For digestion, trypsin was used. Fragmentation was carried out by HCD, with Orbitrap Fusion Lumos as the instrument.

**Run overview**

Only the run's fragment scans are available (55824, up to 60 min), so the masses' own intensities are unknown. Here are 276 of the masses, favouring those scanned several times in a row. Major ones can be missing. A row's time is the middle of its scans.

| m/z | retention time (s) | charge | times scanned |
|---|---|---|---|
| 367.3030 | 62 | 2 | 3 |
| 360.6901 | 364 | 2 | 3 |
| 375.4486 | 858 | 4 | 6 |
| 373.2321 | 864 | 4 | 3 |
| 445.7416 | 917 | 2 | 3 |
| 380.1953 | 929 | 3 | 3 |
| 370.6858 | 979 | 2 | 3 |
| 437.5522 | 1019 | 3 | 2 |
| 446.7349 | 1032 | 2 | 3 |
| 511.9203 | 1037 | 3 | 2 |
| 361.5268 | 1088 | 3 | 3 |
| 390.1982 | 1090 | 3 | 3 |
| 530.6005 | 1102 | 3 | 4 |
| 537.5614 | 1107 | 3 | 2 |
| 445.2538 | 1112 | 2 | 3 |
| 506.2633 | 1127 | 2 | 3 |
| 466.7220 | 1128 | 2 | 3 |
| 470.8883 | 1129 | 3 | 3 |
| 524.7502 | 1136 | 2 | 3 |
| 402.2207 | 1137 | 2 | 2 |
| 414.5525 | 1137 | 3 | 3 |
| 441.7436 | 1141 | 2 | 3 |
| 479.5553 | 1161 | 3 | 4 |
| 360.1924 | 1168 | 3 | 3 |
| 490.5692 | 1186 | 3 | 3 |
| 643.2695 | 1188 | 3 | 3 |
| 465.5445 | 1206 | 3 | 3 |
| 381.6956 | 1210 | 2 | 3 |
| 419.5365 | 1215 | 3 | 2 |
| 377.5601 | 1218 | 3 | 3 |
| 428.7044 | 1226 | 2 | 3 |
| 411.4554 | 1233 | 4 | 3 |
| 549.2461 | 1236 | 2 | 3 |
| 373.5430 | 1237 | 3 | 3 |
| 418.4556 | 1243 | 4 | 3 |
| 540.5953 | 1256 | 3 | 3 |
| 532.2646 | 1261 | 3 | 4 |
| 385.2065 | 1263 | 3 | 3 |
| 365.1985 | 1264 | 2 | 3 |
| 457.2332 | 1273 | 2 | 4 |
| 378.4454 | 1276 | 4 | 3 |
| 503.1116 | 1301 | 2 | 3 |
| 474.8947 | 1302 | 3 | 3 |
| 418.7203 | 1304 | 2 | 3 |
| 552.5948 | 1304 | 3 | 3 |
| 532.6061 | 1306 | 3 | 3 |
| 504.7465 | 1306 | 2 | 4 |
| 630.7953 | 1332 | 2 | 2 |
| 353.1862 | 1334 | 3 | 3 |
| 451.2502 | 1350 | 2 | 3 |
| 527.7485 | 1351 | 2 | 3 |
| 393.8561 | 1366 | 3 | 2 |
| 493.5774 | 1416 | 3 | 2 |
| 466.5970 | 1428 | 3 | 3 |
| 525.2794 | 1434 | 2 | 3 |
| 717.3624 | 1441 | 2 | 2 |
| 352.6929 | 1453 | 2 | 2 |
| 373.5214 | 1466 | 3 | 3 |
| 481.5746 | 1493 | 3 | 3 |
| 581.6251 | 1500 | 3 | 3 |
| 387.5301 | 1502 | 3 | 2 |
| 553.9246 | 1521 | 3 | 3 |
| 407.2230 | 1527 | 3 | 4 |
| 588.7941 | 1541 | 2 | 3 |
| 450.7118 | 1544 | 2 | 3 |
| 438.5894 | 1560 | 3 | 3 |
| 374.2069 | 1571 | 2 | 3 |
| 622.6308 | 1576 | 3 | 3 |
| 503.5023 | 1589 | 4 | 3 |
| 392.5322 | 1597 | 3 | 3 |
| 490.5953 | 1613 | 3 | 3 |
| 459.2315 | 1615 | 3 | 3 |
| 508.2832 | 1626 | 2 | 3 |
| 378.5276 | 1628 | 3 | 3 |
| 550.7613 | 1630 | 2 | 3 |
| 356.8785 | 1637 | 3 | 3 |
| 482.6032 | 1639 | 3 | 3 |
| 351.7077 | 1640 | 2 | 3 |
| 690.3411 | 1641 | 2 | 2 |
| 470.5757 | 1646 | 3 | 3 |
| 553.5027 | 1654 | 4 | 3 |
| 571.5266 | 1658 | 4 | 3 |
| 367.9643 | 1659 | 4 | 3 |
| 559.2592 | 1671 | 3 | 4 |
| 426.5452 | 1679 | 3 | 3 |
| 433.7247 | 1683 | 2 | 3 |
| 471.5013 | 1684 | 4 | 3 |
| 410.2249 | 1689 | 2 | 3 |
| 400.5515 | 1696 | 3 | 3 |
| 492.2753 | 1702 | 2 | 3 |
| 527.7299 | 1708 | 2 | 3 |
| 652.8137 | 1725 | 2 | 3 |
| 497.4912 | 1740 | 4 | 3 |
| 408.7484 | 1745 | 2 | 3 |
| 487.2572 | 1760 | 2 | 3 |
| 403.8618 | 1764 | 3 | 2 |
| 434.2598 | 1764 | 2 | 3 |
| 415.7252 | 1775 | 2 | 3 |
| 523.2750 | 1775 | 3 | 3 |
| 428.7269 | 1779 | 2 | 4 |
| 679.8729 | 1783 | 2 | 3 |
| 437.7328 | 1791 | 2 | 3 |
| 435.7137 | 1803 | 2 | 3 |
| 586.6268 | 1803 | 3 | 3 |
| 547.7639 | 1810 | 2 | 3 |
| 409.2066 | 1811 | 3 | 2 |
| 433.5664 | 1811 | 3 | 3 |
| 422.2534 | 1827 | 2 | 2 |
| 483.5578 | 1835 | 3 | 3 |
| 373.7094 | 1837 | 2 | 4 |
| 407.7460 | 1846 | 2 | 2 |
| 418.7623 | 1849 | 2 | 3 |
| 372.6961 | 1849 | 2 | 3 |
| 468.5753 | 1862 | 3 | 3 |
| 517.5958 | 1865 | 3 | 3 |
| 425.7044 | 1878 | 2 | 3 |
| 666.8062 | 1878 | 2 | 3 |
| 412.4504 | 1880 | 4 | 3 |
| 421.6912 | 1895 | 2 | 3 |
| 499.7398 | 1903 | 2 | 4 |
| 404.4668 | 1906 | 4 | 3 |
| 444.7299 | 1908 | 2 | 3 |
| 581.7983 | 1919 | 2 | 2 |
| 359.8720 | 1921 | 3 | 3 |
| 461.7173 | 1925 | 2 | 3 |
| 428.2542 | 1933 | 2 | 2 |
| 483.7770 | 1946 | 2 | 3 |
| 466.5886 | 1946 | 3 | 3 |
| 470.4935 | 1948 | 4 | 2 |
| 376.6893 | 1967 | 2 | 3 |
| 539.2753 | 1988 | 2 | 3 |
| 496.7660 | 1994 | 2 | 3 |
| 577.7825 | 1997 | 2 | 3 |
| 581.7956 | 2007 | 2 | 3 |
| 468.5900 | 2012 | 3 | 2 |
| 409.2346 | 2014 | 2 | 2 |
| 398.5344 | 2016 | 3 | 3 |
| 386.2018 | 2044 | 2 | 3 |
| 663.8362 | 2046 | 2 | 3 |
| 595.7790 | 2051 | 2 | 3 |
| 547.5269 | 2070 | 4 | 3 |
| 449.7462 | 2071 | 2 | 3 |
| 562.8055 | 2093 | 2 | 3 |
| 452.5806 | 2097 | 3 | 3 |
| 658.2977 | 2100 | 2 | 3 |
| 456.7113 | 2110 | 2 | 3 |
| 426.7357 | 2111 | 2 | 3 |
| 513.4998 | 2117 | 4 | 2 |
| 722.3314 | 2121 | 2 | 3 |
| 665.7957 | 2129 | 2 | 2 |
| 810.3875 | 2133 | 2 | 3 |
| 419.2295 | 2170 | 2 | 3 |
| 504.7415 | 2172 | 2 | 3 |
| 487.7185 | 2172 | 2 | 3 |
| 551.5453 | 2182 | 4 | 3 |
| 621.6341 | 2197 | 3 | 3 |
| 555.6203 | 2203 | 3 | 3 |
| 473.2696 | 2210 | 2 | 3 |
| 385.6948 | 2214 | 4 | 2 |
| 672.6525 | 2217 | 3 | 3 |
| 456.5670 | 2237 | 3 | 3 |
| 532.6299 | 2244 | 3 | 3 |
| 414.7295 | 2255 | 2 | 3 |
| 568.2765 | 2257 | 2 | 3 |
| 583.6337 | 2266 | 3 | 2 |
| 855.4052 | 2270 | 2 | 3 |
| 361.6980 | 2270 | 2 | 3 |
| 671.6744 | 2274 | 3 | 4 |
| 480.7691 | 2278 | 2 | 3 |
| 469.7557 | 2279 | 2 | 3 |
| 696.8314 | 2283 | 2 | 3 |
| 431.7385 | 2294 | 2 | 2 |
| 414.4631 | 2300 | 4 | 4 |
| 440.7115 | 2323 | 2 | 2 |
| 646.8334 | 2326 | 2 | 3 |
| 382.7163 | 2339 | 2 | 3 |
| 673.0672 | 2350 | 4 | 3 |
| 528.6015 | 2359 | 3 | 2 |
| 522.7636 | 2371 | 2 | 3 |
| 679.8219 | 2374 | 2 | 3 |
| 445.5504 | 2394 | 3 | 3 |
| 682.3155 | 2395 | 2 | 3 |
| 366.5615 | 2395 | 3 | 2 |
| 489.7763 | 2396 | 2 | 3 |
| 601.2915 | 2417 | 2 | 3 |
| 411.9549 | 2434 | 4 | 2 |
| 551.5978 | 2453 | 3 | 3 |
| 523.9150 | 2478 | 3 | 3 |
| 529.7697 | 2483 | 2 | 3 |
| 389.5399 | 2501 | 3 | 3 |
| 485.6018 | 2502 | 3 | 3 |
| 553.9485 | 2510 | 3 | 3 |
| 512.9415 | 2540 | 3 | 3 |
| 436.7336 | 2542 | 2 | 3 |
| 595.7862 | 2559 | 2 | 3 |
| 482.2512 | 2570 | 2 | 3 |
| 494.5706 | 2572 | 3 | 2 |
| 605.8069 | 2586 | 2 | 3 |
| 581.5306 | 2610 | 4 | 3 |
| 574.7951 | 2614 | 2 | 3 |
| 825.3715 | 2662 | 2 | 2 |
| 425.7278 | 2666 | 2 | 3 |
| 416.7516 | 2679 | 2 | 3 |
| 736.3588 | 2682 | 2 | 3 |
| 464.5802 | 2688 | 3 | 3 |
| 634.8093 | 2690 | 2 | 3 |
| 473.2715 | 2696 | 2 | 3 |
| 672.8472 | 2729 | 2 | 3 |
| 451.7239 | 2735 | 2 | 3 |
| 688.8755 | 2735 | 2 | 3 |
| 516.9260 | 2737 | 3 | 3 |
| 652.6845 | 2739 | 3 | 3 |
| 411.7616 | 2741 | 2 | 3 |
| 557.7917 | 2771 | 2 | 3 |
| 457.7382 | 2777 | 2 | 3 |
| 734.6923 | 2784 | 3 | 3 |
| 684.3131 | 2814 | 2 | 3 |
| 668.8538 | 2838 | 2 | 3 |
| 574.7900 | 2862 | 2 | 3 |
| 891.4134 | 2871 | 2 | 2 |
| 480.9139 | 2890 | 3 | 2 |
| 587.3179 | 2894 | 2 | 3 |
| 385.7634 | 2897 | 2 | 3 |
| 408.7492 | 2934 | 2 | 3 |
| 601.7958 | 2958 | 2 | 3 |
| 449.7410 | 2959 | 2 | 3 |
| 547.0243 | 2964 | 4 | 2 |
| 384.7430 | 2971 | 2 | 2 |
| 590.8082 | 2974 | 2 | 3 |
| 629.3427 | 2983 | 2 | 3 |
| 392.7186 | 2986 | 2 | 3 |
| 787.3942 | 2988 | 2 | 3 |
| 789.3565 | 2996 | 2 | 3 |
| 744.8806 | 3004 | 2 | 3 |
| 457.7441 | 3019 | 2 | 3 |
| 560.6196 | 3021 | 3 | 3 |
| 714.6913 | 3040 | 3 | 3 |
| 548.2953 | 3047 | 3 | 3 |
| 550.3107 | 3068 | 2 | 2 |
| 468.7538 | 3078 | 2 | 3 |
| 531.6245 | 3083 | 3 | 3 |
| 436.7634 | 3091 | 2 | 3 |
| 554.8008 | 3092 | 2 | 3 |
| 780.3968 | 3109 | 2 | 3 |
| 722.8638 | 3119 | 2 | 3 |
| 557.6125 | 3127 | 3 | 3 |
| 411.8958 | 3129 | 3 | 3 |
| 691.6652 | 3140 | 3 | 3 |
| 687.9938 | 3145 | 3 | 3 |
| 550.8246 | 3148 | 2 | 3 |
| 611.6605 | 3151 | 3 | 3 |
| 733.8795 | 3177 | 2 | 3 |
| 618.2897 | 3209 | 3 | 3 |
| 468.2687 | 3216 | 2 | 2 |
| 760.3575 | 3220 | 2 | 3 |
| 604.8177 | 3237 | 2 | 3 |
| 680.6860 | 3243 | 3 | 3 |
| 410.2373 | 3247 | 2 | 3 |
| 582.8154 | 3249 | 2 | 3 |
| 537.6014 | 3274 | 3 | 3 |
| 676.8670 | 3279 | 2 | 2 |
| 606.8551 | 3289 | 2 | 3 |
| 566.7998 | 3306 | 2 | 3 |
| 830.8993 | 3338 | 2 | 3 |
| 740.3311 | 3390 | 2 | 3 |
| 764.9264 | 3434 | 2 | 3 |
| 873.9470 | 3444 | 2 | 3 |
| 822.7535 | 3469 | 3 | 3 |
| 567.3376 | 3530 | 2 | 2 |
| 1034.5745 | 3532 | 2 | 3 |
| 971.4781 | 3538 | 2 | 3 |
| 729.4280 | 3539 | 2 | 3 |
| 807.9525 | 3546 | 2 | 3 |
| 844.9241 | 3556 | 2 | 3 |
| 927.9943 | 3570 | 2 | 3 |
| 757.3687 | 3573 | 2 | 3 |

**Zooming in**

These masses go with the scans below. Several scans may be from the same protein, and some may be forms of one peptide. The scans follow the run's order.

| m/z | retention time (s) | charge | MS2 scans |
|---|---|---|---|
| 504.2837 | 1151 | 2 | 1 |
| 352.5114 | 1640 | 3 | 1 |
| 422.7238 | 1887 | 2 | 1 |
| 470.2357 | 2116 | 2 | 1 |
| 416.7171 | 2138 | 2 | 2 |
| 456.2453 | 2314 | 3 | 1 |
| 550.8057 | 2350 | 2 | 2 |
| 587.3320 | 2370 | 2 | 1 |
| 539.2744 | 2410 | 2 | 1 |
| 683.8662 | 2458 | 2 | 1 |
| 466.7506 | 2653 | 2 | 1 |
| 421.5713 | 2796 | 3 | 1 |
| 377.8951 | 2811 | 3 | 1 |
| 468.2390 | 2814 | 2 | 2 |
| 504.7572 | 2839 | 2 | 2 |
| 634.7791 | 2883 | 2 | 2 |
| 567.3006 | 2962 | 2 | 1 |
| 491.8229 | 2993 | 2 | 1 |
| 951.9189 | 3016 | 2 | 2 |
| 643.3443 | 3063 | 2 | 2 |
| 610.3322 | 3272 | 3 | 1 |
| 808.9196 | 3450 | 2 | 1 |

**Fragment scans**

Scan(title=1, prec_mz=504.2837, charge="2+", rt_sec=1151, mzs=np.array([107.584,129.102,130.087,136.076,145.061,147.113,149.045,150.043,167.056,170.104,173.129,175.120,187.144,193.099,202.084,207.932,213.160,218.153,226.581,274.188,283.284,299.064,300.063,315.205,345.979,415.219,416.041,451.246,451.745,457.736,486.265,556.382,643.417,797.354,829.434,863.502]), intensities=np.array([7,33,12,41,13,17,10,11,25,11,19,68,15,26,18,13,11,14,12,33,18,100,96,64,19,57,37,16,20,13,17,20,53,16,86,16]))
What each peak is: 147.113 is y(1), 218.153 is y(2), 315.205 is y(3), 556.382 is y(5), 643.417 is y(6), 863.502 is y(8), 145.061 is b(2), 202.084 is b(3), 129.102 is y(1)-H2O, 130.087 is y(1)-NH3, 136.076 is imm. Y
Candidate: SGGYSLKPAK
Reliability: secure

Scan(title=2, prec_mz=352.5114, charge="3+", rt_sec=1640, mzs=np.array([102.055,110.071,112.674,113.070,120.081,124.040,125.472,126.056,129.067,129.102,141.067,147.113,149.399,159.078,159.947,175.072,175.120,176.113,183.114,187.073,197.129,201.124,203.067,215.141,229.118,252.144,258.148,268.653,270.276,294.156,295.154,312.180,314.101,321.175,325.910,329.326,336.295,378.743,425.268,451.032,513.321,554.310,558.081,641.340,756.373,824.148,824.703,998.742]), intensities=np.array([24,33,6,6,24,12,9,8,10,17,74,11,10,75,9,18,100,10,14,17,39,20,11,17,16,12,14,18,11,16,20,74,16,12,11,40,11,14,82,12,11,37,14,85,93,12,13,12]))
What each peak is: 175.120 is y(1), 312.180 is y(2), 425.268 is y(3), 554.310 is y(4), 641.340 is y(5), 321.175 is y(5)^2, 756.373 is y(6), 187.073 is b(2), 295.154 is y(2)-NH3, 268.653 is y(4)-H2O^2, 159.078 is a(2), 175.072 is int(DS-CO), 201.124 is int(ID-CO), 203.067 is int(DS), 229.118 is int(ID), 102.055 is imm. E, 110.071 is imm. H
Candidate: GEIDSEIHR
Reliability: secure

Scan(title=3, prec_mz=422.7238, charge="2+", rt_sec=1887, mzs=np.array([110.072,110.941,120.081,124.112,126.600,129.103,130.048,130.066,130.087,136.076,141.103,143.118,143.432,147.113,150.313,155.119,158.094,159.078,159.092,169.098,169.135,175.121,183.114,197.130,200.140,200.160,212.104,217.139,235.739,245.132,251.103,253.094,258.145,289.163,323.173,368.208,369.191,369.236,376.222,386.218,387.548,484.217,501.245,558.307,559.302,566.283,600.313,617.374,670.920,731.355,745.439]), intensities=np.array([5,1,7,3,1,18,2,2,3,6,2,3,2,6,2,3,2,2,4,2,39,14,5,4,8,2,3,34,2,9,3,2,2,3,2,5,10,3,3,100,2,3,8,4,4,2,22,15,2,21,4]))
What each peak is: 175.121 is y(1), 289.163 is y(2), 386.218 is y(3), 501.245 is y(4), 600.313 is y(5), 731.355 is y(6), 245.132 is b(2), 158.094 is y(1)-NH3, 368.208 is y(3)-H2O, 369.191 is y(3)-NH3, 484.217 is y(4)-NH3, 217.139 is a(2), 212.104 is int(PN)
Candidate: IMVDPNR
Reliability: secure

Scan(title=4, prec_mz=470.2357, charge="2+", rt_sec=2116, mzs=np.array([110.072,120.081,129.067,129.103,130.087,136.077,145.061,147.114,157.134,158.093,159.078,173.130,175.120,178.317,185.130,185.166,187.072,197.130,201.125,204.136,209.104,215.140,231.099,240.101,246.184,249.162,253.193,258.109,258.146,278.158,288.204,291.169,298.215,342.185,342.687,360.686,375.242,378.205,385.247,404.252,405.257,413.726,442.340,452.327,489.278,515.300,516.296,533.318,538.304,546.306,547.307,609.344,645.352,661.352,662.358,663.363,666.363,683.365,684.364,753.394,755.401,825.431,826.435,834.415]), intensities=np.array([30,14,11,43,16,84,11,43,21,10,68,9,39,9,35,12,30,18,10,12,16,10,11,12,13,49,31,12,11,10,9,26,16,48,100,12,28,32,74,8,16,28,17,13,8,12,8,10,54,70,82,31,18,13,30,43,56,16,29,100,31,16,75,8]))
What each peak is: 175.120 is y(1), 288.204 is y(2), 375.242 is y(3), 538.304 is y(4), 609.344 is y(5), 666.363 is y(6), 753.394 is y(7), 187.072 is b(2), 158.093 is y(1)-NH3, 159.078 is a(2), 136.077 is imm. Y
Candidate: DASGAYSIR
Reliability: secure

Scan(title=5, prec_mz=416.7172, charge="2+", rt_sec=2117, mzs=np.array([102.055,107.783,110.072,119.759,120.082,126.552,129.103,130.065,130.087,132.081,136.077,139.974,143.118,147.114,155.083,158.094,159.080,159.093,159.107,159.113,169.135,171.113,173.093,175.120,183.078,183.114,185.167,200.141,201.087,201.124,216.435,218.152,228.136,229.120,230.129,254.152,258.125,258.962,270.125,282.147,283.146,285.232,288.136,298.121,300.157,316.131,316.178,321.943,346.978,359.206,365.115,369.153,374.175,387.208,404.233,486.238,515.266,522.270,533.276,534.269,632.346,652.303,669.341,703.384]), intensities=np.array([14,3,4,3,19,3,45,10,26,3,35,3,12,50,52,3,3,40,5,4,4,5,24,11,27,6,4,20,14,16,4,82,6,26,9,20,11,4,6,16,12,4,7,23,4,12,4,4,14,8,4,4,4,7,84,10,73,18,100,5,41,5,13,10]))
What each peak is: 147.114 is y(1), 218.152 is y(2), 404.233 is y(3), 533.276 is y(4), 632.346 is y(5), 703.384 is y(6), 201.087 is b(2), 300.157 is b(3), 129.103 is y(1)-H2O, 130.087 is y(1)-NH3, 200.141 is y(2)-H2O, 201.124 is y(2)-NH3, 387.208 is y(3)-NH3, 515.266 is y(4)-H2O, 183.078 is b(2)-H2O, 282.147 is b(3)-H2O, 102.055 is a(1), 173.093 is a(2), 143.118 is int(AV-CO), 171.113 is int(AV), 229.120 is int(VE), 230.129 is int(WA-CO), 258.125 is int(WA), 288.136 is int(EW-CO), 298.121 is int(EW-H2O), 316.131 is int(EW), 486.238 is int(AVEW), 159.093 is imm. W
Candidate: EAVEWAK
Reliability: secure

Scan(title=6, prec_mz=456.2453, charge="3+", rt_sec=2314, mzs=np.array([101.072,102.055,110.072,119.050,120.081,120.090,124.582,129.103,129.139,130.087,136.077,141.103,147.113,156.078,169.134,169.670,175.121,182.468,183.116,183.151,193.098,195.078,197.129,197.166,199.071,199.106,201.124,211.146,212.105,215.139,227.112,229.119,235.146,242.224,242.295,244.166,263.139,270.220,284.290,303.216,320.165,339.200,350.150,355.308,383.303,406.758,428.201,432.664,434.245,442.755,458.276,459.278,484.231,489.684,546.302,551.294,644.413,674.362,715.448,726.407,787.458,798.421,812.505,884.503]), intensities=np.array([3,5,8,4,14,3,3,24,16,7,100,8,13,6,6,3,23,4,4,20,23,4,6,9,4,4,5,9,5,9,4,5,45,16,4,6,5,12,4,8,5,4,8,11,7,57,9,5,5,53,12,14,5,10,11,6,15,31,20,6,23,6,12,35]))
What each peak is: 175.121 is y(1), 303.216 is y(2), 546.302 is y(4), 674.362 is y(5), 787.458 is y(6), 884.503 is y(7), 442.755 is y(7)^2, 263.139 is b(2), 320.165 is b(3), 434.245 is y(7)-NH3^2, 235.146 is a(2), 183.151 is int(PL-CO), 211.146 is int(PL), 101.072 is imm. Q, 136.077 is imm. Y
Candidate: YVGYPLQNQ(deam)KR
Reliability: uncertain
Alternative assignments: YVGYPLQN(deam)QKR - uncertain
Too few site-determining ions to place the modification firmly.

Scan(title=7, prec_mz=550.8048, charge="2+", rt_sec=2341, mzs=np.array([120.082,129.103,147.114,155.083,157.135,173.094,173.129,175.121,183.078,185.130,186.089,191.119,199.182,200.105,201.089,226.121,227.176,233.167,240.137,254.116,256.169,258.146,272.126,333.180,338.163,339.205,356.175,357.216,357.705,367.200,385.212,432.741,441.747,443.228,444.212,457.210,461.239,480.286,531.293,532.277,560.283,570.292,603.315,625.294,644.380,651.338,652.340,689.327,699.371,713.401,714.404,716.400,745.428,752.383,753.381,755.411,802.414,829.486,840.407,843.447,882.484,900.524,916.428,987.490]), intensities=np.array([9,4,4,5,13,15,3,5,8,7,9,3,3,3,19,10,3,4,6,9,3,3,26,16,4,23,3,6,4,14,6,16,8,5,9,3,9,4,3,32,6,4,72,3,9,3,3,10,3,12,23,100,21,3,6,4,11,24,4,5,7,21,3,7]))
What each peak is: 147.114 is y(1), 333.180 is y(3), 461.239 is y(4), 532.277 is y(5), 603.315 is y(6), 716.400 is y(7), 829.486 is y(8), 900.524 is y(9), 201.089 is b(2), 272.126 is b(3), 385.212 is b(4), 129.103 is y(1)-H2O, 258.146 is y(2)-H2O, 443.228 is y(4)-H2O, 444.212 is y(4)-NH3, 699.371 is y(7)-NH3, 183.078 is b(2)-H2O, 254.116 is b(3)-H2O, 367.200 is b(4)-H2O, 480.286 is b(5)-H2O, 173.094 is a(2), 357.216 is a(4), 157.135 is int(AI-CO), 185.130 is int(AI), 186.089 is int(QG), 199.182 is int(IL-CO), 200.105 is int(AQ), 227.176 is int(IL), 256.169 is int(AAI)
Candidate: EAAILAAQGEK
Reliability: secure

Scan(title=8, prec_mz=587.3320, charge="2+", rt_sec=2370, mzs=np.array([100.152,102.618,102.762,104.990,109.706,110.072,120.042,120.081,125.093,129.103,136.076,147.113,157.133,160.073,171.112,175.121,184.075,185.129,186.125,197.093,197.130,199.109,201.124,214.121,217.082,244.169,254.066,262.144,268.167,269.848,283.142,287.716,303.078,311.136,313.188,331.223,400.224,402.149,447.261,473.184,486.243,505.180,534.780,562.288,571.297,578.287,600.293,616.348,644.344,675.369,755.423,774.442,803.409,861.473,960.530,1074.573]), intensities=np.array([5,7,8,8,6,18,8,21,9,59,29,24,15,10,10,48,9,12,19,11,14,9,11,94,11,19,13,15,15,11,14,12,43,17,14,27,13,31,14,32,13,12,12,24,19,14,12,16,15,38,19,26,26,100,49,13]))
What each peak is: 147.113 is y(1), 262.144 is y(2), 447.261 is y(4), 562.288 is y(5), 675.369 is y(6), 774.442 is y(7), 861.473 is y(8), 960.530 is y(9), 1074.573 is y(10), 214.121 is b(2), 313.188 is b(3), 400.224 is b(4), 129.103 is y(1)-H2O, 197.093 is b(2)-NH3, 186.125 is a(2)
Candidate: VNVSVLDGKDK
Reliability: secure

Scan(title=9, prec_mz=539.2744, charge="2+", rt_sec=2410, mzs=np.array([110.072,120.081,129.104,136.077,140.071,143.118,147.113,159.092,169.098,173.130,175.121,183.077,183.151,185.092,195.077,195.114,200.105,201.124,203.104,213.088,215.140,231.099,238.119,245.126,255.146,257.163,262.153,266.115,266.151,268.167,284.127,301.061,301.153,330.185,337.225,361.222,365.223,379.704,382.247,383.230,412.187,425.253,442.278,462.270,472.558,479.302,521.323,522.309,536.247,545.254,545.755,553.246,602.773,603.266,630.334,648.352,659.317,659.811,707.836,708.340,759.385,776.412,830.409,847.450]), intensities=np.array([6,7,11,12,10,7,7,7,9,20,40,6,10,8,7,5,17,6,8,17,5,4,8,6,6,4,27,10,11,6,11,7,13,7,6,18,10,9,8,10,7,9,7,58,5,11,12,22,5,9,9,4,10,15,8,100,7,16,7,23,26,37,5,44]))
What each peak is: 175.121 is y(1), 262.153 is y(2), 361.222 is y(3), 462.270 is y(4), 648.352 is y(5), 776.412 is y(6), 847.450 is y(7), 231.099 is b(2), 245.126 is y(2)-NH3, 759.385 is y(6)-NH3, 379.704 is y(6)-H2O^2, 213.088 is b(2)-H2O, 284.127 is b(3)-H2O, 412.187 is b(4)-H2O, 203.104 is a(2), 173.130 is int(TV-CO), 200.105 is int(AQ), 201.124 is int(TV), 301.153 is int(TAQ), 159.092 is imm. W
Candidate: ETAQWTVSR
Reliability: secure

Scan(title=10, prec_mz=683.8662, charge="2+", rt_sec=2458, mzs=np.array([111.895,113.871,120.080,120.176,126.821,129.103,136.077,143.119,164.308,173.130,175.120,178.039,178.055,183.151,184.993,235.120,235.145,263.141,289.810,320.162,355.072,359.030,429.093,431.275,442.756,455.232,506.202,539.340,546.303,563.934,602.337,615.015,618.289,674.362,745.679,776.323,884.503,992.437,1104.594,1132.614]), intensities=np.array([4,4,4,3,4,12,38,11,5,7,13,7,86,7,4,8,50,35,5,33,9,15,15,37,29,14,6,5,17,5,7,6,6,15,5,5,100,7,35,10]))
What each peak is: 175.120 is y(1), 431.275 is y(3), 546.303 is y(4), 674.362 is y(5), 884.503 is y(7), 442.756 is y(7)^2, 1104.594 is y(9), 602.337 is y(10)^2, 263.141 is b(2), 320.162 is b(3), 235.145 is a(2), 136.077 is imm. Y
Candidate: YVGYPLQN(deam)QKR
Reliability: probable
Alternative assignments: YVGYPLQNQ(deam)KR - outside chance
Too few site-determining ions to place the modification firmly.

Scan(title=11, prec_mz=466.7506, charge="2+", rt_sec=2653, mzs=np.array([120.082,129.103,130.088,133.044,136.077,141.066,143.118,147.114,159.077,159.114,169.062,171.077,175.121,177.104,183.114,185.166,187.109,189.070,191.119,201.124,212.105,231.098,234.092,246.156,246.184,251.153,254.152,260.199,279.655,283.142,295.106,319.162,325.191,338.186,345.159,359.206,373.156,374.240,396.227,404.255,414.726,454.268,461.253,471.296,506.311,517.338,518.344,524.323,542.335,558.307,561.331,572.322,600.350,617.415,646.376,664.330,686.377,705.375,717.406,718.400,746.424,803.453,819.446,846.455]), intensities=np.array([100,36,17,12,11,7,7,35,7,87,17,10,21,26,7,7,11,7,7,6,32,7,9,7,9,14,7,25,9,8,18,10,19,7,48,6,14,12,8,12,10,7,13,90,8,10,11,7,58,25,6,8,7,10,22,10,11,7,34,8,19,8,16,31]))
What each peak is: 147.114 is y(1), 260.199 is y(2), 374.240 is y(3), 471.296 is y(4), 542.335 is y(5), 746.424 is y(7), 803.453 is y(8), 129.103 is y(1)-H2O, 130.088 is y(1)-NH3, 454.268 is y(4)-NH3, 169.062 is b(2)-H2O, 373.156 is b(4)-H2O, 159.077 is a(2), 283.142 is int(APN), 325.191 is int(PNL), 396.227 is int(APNL), 120.082 is imm. F
Candidate: EGGFAPNLK
Reliability: secure

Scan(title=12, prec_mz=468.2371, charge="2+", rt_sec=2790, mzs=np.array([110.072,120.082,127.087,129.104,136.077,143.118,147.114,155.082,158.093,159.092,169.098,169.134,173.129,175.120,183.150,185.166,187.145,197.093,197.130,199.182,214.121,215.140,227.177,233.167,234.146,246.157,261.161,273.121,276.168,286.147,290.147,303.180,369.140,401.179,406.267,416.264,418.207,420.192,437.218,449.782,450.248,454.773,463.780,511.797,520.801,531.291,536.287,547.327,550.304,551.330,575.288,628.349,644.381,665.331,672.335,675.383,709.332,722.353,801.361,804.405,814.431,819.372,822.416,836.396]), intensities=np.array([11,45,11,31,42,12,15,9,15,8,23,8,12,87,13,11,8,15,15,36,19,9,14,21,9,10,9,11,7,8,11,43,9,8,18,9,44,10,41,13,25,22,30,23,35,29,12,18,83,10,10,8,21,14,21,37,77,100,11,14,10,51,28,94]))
What each peak is: 175.120 is y(1), 290.147 is y(2), 437.218 is y(3), 550.304 is y(4), 665.331 is y(5), 722.353 is y(6), 836.396 is y(7), 214.121 is b(2), 158.093 is y(1)-NH3, 273.121 is y(2)-NH3, 420.192 is y(3)-NH3, 819.372 is y(7)-NH3, 197.093 is b(2)-NH3, 369.140 is b(4)-NH3, 120.082 is imm. F
Candidate: VNGDLFDR
Reliability: secure

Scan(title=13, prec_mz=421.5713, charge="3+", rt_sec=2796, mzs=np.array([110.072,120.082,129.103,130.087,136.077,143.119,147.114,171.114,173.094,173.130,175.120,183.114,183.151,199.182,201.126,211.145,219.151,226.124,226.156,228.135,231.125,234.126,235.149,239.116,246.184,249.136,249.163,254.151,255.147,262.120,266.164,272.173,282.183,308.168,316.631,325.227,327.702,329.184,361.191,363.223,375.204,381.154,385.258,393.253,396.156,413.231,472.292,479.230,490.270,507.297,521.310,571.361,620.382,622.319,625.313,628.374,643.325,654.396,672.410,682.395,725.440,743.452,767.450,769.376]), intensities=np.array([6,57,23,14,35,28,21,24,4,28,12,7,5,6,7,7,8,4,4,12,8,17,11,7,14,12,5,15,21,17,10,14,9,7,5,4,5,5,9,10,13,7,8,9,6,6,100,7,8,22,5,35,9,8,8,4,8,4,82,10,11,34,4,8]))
What each peak is: 147.114 is y(1), 246.184 is y(2), 393.253 is y(3), 507.297 is y(4), 254.151 is y(4)^2, 620.382 is y(5), 767.450 is y(6), 266.164 is b(2), 643.325 is b(5), 129.103 is y(1)-H2O, 130.087 is y(1)-NH3, 490.270 is y(4)-NH3, 249.136 is b(2)-NH3, 479.230 is b(4)-NH3, 625.313 is b(5)-H2O, 361.191 is int(NFV), 375.204 is int(FLN), 110.072 is imm. H, 120.082 is imm. F
Candidate: KHTEFLNFVK
Reliability: secure
Further peaks fit a co-eluting peptide: VATVSLPR (2+, m/z 421.76): 171.114 is b(2), 175.120 is y(1), 272.173 is y(2), 385.258 is y(3), 472.292 is y(4), 571.361 is y(5), 672.410 is y(6)

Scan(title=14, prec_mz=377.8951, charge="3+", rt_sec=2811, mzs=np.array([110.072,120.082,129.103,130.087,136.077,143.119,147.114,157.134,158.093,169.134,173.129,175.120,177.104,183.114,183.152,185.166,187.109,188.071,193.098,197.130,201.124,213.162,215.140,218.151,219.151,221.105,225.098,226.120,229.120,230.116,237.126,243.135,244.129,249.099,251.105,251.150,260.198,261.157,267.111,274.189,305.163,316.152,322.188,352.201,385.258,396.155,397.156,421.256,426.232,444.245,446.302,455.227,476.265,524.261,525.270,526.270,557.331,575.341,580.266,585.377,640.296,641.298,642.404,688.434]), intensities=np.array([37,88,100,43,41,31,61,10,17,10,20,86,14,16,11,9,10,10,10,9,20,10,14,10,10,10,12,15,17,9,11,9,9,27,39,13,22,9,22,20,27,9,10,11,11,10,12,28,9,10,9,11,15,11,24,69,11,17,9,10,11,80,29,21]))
What each peak is: 147.114 is y(1), 260.198 is y(2), 446.302 is y(4), 575.341 is y(5), 688.434 is y(6), 201.124 is b(2), 316.152 is b(3), 444.245 is b(4), 557.331 is b(5), 129.103 is y(1)-H2O, 130.087 is y(1)-NH3, 215.140 is y(4)-NH3^2, 183.114 is b(2)-H2O, 426.232 is b(4)-H2O, 173.129 is a(2)
Candidate: ISDKIESVLK
Reliability: secure

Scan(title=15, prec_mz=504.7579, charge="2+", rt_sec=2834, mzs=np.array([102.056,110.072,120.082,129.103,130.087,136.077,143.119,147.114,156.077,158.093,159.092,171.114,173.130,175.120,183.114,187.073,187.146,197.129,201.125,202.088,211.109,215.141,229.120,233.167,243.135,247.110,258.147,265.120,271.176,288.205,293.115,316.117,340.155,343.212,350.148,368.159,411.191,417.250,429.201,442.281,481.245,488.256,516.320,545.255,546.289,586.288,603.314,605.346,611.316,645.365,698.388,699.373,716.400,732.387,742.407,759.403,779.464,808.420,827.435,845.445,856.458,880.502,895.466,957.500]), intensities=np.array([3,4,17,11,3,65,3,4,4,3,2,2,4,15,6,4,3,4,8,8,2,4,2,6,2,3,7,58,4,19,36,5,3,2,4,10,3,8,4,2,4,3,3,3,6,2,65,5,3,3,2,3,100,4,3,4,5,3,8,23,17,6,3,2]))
What each peak is: 175.120 is y(1), 288.205 is y(2), 417.250 is y(3), 546.289 is y(4), 603.314 is y(5), 716.400 is y(6), 845.445 is y(7), 293.115 is b(2), 158.093 is y(1)-NH3, 271.176 is y(2)-NH3, 586.288 is y(5)-NH3, 698.388 is y(6)-H2O, 699.373 is y(6)-NH3, 827.435 is y(7)-H2O, 265.120 is a(2), 143.119 is int(IG-CO), 171.114 is int(IG), 187.073 is int(GE), 215.141 is int(EI-CO), 243.135 is int(EI), 316.117 is int(GEE), 429.201 is int(EIGE), 102.056 is imm. E, 136.077 is imm. Y
Candidate: YEIGEEIR
Reliability: secure

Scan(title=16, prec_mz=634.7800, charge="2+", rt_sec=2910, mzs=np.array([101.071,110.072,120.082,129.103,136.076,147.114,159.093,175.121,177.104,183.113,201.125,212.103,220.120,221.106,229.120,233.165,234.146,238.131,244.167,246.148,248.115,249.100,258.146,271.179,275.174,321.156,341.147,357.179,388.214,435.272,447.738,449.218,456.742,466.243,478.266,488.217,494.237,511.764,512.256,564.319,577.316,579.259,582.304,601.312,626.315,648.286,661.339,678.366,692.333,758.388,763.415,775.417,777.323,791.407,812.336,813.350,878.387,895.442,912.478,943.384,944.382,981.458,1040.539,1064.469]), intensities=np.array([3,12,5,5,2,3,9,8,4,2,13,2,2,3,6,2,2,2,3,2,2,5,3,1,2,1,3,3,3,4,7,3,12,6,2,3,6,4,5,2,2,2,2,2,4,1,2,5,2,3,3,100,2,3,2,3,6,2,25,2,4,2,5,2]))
What each peak is: 147.114 is y(1), 275.174 is y(2), 648.286 is y(5), 777.323 is y(6), 878.387 is y(7), 1064.469 is y(8), 129.103 is y(1)-H2O, 258.146 is y(2)-NH3, 177.104 is a(2), 101.071 is imm. Q, 120.082 is imm. F, 159.093 is imm. W
Candidate: GFWTEEQ(deam)DQK
Reliability: favoured
Alternative assignments: GFWTEEQDQ(deam)K - outside chance
Too few site-determining ions to place the modification firmly.

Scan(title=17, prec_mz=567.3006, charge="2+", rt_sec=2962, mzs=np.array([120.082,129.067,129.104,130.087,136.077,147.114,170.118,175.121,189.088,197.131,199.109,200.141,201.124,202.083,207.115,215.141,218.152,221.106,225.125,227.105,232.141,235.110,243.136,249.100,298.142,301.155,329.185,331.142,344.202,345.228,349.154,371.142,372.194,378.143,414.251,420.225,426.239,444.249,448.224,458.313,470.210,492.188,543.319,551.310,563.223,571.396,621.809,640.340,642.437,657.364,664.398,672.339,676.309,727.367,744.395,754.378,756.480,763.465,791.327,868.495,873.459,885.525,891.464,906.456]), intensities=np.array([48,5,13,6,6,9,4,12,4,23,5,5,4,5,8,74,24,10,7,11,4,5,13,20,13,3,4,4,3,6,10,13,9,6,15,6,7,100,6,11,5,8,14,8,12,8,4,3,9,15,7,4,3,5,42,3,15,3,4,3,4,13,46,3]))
What each peak is: 147.114 is y(1), 218.152 is y(2), 444.249 is y(4), 543.319 is y(5), 657.364 is y(6), 329.185 is y(6)^2, 744.395 is y(7), 891.464 is y(8), 243.136 is b(2), 129.104 is y(1)-H2O, 130.087 is y(1)-NH3, 200.141 is y(2)-H2O, 201.124 is y(2)-NH3, 426.239 is y(4)-H2O, 640.340 is y(6)-NH3, 727.367 is y(7)-NH3, 873.459 is y(8)-H2O, 225.125 is b(2)-H2O, 372.194 is b(3)-H2O, 672.339 is b(6)-H2O, 215.141 is a(2), 197.131 is int(VP), 199.109 is int(PE-CO), 202.083 is int(SN), 207.115 is int(FS-CO), 227.105 is int(PE), 235.110 is int(FS), 298.142 is int(PEA), 301.155 is int(SNV), 331.142 is int(FSN-H2O), 349.154 is int(FSN), 448.224 is int(FSNV), 120.082 is imm. F
Candidate: EIFSNVPEAK
Reliability: secure

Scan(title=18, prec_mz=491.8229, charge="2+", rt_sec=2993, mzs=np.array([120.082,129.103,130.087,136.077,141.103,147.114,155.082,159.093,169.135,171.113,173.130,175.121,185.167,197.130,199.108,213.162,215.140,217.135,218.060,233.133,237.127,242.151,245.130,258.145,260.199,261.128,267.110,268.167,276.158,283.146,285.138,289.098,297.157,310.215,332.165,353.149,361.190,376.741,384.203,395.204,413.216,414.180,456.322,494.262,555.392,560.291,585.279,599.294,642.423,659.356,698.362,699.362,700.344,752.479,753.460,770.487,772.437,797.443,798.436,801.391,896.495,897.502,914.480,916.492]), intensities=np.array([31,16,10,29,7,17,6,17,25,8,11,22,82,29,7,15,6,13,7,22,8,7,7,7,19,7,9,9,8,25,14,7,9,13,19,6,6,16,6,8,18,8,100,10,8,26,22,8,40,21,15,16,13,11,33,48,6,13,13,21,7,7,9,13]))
What each peak is: 147.114 is y(1), 260.199 is y(2), 456.322 is y(4), 555.392 is y(5), 642.423 is y(6), 770.487 is y(7), 213.162 is b(2), 129.103 is y(1)-H2O, 130.087 is y(1)-NH3, 752.479 is y(7)-H2O, 753.460 is y(7)-NH3, 376.741 is y(7)-H2O^2, 185.167 is a(2), 310.215 is int(PVI)
Candidate: VIQSVPVIK
Reliability: secure

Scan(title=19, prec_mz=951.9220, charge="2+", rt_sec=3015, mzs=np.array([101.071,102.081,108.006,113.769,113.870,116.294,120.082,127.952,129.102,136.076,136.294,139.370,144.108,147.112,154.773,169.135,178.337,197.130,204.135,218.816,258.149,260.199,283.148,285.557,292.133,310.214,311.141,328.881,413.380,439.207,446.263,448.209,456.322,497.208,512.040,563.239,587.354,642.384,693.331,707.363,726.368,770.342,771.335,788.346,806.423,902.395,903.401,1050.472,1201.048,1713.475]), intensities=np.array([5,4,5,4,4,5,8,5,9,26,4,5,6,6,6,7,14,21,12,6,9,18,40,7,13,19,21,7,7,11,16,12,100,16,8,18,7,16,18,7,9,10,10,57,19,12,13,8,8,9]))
What each peak is: 147.112 is y(1), 204.135 is y(2), 448.209 is y(4), 563.239 is y(5), 788.346 is y(7), 902.395 is y(8), 311.141 is b(2), 439.207 is b(3), 129.102 is y(1)-H2O, 770.342 is y(7)-H2O, 771.335 is y(7)-NH3, 283.148 is a(2), 101.071 is imm. Q, 120.082 is imm. F, 136.076 is imm. Y, 903.401 is y(8) M+1
Candidate: FYQANTEFNPQDEN(deam)GK
Reliability: probable

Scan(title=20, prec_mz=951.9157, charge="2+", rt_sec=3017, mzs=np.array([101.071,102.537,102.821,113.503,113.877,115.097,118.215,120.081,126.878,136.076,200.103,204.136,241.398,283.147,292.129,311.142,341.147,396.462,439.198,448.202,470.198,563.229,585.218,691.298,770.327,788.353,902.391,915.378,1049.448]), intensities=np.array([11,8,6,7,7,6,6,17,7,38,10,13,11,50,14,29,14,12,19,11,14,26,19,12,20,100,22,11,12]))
Same precursor as scan 19 and at about the same time. Shared peaks include that scan's b(2), b(3), y(2), y(4), y(5), y(7) and y(8).
What each peak is: 204.136 is y(2), 448.202 is y(4), 563.229 is y(5), 691.298 is y(6), 788.353 is y(7), 902.391 is y(8), 1049.448 is y(9), 311.142 is b(2), 439.198 is b(3), 770.327 is y(7)-H2O, 283.147 is a(2), 200.103 is int(QA), 292.129 is int(YQ), 341.147 is int(PQD), 585.218 is int(PQDEN(deam)), 101.071 is imm. Q, 120.081 is imm. F, 136.076 is imm. Y
Candidate: FYQANTEFNPQDEN(deam)GK
Reliability: secure

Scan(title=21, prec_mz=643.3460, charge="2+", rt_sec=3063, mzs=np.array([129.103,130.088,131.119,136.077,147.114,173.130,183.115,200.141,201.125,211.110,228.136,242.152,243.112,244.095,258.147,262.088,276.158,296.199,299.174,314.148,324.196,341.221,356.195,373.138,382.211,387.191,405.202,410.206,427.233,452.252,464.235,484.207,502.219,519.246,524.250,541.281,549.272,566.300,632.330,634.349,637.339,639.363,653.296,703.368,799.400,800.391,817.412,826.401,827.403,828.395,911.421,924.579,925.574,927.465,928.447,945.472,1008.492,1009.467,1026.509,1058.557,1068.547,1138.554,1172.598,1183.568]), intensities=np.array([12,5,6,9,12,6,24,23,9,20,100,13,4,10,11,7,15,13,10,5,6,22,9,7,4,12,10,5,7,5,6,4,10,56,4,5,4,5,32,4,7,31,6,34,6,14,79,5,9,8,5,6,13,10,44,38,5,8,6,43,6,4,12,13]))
What each peak is: 147.114 is y(1), 276.158 is y(2), 405.202 is y(3), 519.246 is y(4), 632.330 is y(5), 703.368 is y(6), 817.412 is y(7), 945.472 is y(8), 1058.557 is y(9), 1172.598 is y(10), 228.136 is b(2), 341.221 is b(3), 129.103 is y(1)-H2O, 130.088 is y(1)-NH3, 258.147 is y(2)-H2O, 387.191 is y(3)-H2O, 502.219 is y(4)-NH3, 799.400 is y(7)-H2O, 800.391 is y(7)-NH3, 927.465 is y(8)-H2O, 928.447 is y(8)-NH3, 464.235 is y(8)-H2O^2, 211.110 is b(2)-NH3, 324.196 is b(3)-NH3, 452.252 is b(4)-NH3, 566.300 is b(5)-NH3, 637.339 is b(6)-NH3, 200.141 is a(2), 242.152 is int(LQ), 243.112 is int(QN), 244.095 is int(NE), 299.174 is int(NAI), 314.148 is int(QNA), 356.195 is int(NLQ), 373.138 is int(NEE), 427.233 is int(LQNA)
Candidate: LNLQNAINEEK
Reliability: secure

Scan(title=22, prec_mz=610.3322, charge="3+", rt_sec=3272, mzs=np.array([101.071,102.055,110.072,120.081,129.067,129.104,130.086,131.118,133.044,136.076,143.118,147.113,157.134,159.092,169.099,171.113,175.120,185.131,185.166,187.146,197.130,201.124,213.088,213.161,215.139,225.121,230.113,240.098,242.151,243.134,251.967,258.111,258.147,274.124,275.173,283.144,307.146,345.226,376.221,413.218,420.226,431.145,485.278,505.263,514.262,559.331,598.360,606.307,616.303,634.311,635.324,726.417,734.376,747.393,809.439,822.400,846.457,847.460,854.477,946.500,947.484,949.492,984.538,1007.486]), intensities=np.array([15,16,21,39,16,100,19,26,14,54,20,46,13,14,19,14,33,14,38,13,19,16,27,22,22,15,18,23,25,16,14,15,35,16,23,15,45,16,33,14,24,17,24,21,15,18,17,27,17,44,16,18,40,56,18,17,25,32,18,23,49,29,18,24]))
What each peak is: 147.113 is y(1), 275.173 is y(2), 376.221 is y(3), 505.263 is y(4), 634.311 is y(5), 747.393 is y(6), 846.457 is y(7), 485.278 is b(4), 598.360 is b(5), 726.417 is b(6), 854.477 is b(7), 129.104 is y(1)-H2O, 130.086 is y(1)-NH3, 258.147 is y(2)-NH3, 101.071 is imm. Q, 102.055 is imm. E
Candidate: KLENIQQEVLEETQK
Reliability: secure

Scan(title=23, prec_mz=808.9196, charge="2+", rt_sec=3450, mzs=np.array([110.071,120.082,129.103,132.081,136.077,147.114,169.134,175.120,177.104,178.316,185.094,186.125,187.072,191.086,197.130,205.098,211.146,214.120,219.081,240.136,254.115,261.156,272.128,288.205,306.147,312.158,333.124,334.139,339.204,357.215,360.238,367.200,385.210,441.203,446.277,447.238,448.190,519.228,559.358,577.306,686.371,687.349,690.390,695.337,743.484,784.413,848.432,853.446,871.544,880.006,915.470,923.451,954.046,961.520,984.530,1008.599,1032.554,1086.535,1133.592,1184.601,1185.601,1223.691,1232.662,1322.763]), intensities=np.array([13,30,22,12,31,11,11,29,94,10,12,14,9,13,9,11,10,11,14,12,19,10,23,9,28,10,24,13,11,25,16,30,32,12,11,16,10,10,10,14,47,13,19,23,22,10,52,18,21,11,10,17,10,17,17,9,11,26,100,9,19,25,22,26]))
What each peak is: 147.114 is y(1), 261.156 is y(2), 447.238 is y(3), 686.371 is y(6), 984.530 is y(9), 205.098 is b(2), 519.228 is b(5), 129.103 is y(1)-H2O, 177.104 is a(2), 120.082 is imm. F
Candidate: GFGQEIANLPAAWNK picked at isotope +1
Reliability: probable

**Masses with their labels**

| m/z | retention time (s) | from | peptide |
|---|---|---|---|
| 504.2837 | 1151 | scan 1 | SGGYSLKPAK |
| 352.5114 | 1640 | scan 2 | GEIDSEIHR |
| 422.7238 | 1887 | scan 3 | IMVDPNR |
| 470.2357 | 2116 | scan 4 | DASGAYSIR |
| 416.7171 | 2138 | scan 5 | EAVEWAK |
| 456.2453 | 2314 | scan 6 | YVGYPLQNQ(deam)KR (site uncertain) |
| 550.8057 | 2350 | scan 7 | EAAILAAQGEK |
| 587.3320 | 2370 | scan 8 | VNVSVLDGKDK |
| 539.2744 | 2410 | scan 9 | ETAQWTVSR |
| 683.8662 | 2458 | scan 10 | YVGYPLQN(deam)QKR (site uncertain) |
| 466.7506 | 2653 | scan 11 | EGGFAPNLK |
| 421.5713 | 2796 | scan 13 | KHTEFLNFVK |
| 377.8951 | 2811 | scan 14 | ISDKIESVLK |
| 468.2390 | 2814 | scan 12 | VNGDLFDR |
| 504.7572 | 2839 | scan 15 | YEIGEEIR |
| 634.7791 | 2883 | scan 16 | GFWTEEQ(deam)DQK (site uncertain) |
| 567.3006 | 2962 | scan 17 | EIFSNVPEAK |
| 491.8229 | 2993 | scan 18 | VIQSVPVIK |
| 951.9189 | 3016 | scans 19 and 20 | FYQANTEFNPQDEN(deam)GK |
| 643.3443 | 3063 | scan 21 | LNLQNAINEEK |
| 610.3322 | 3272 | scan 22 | KLENIQQEVLEETQK |
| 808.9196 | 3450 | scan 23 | GFGQEIANLPAAWNK picked at isotope +1 |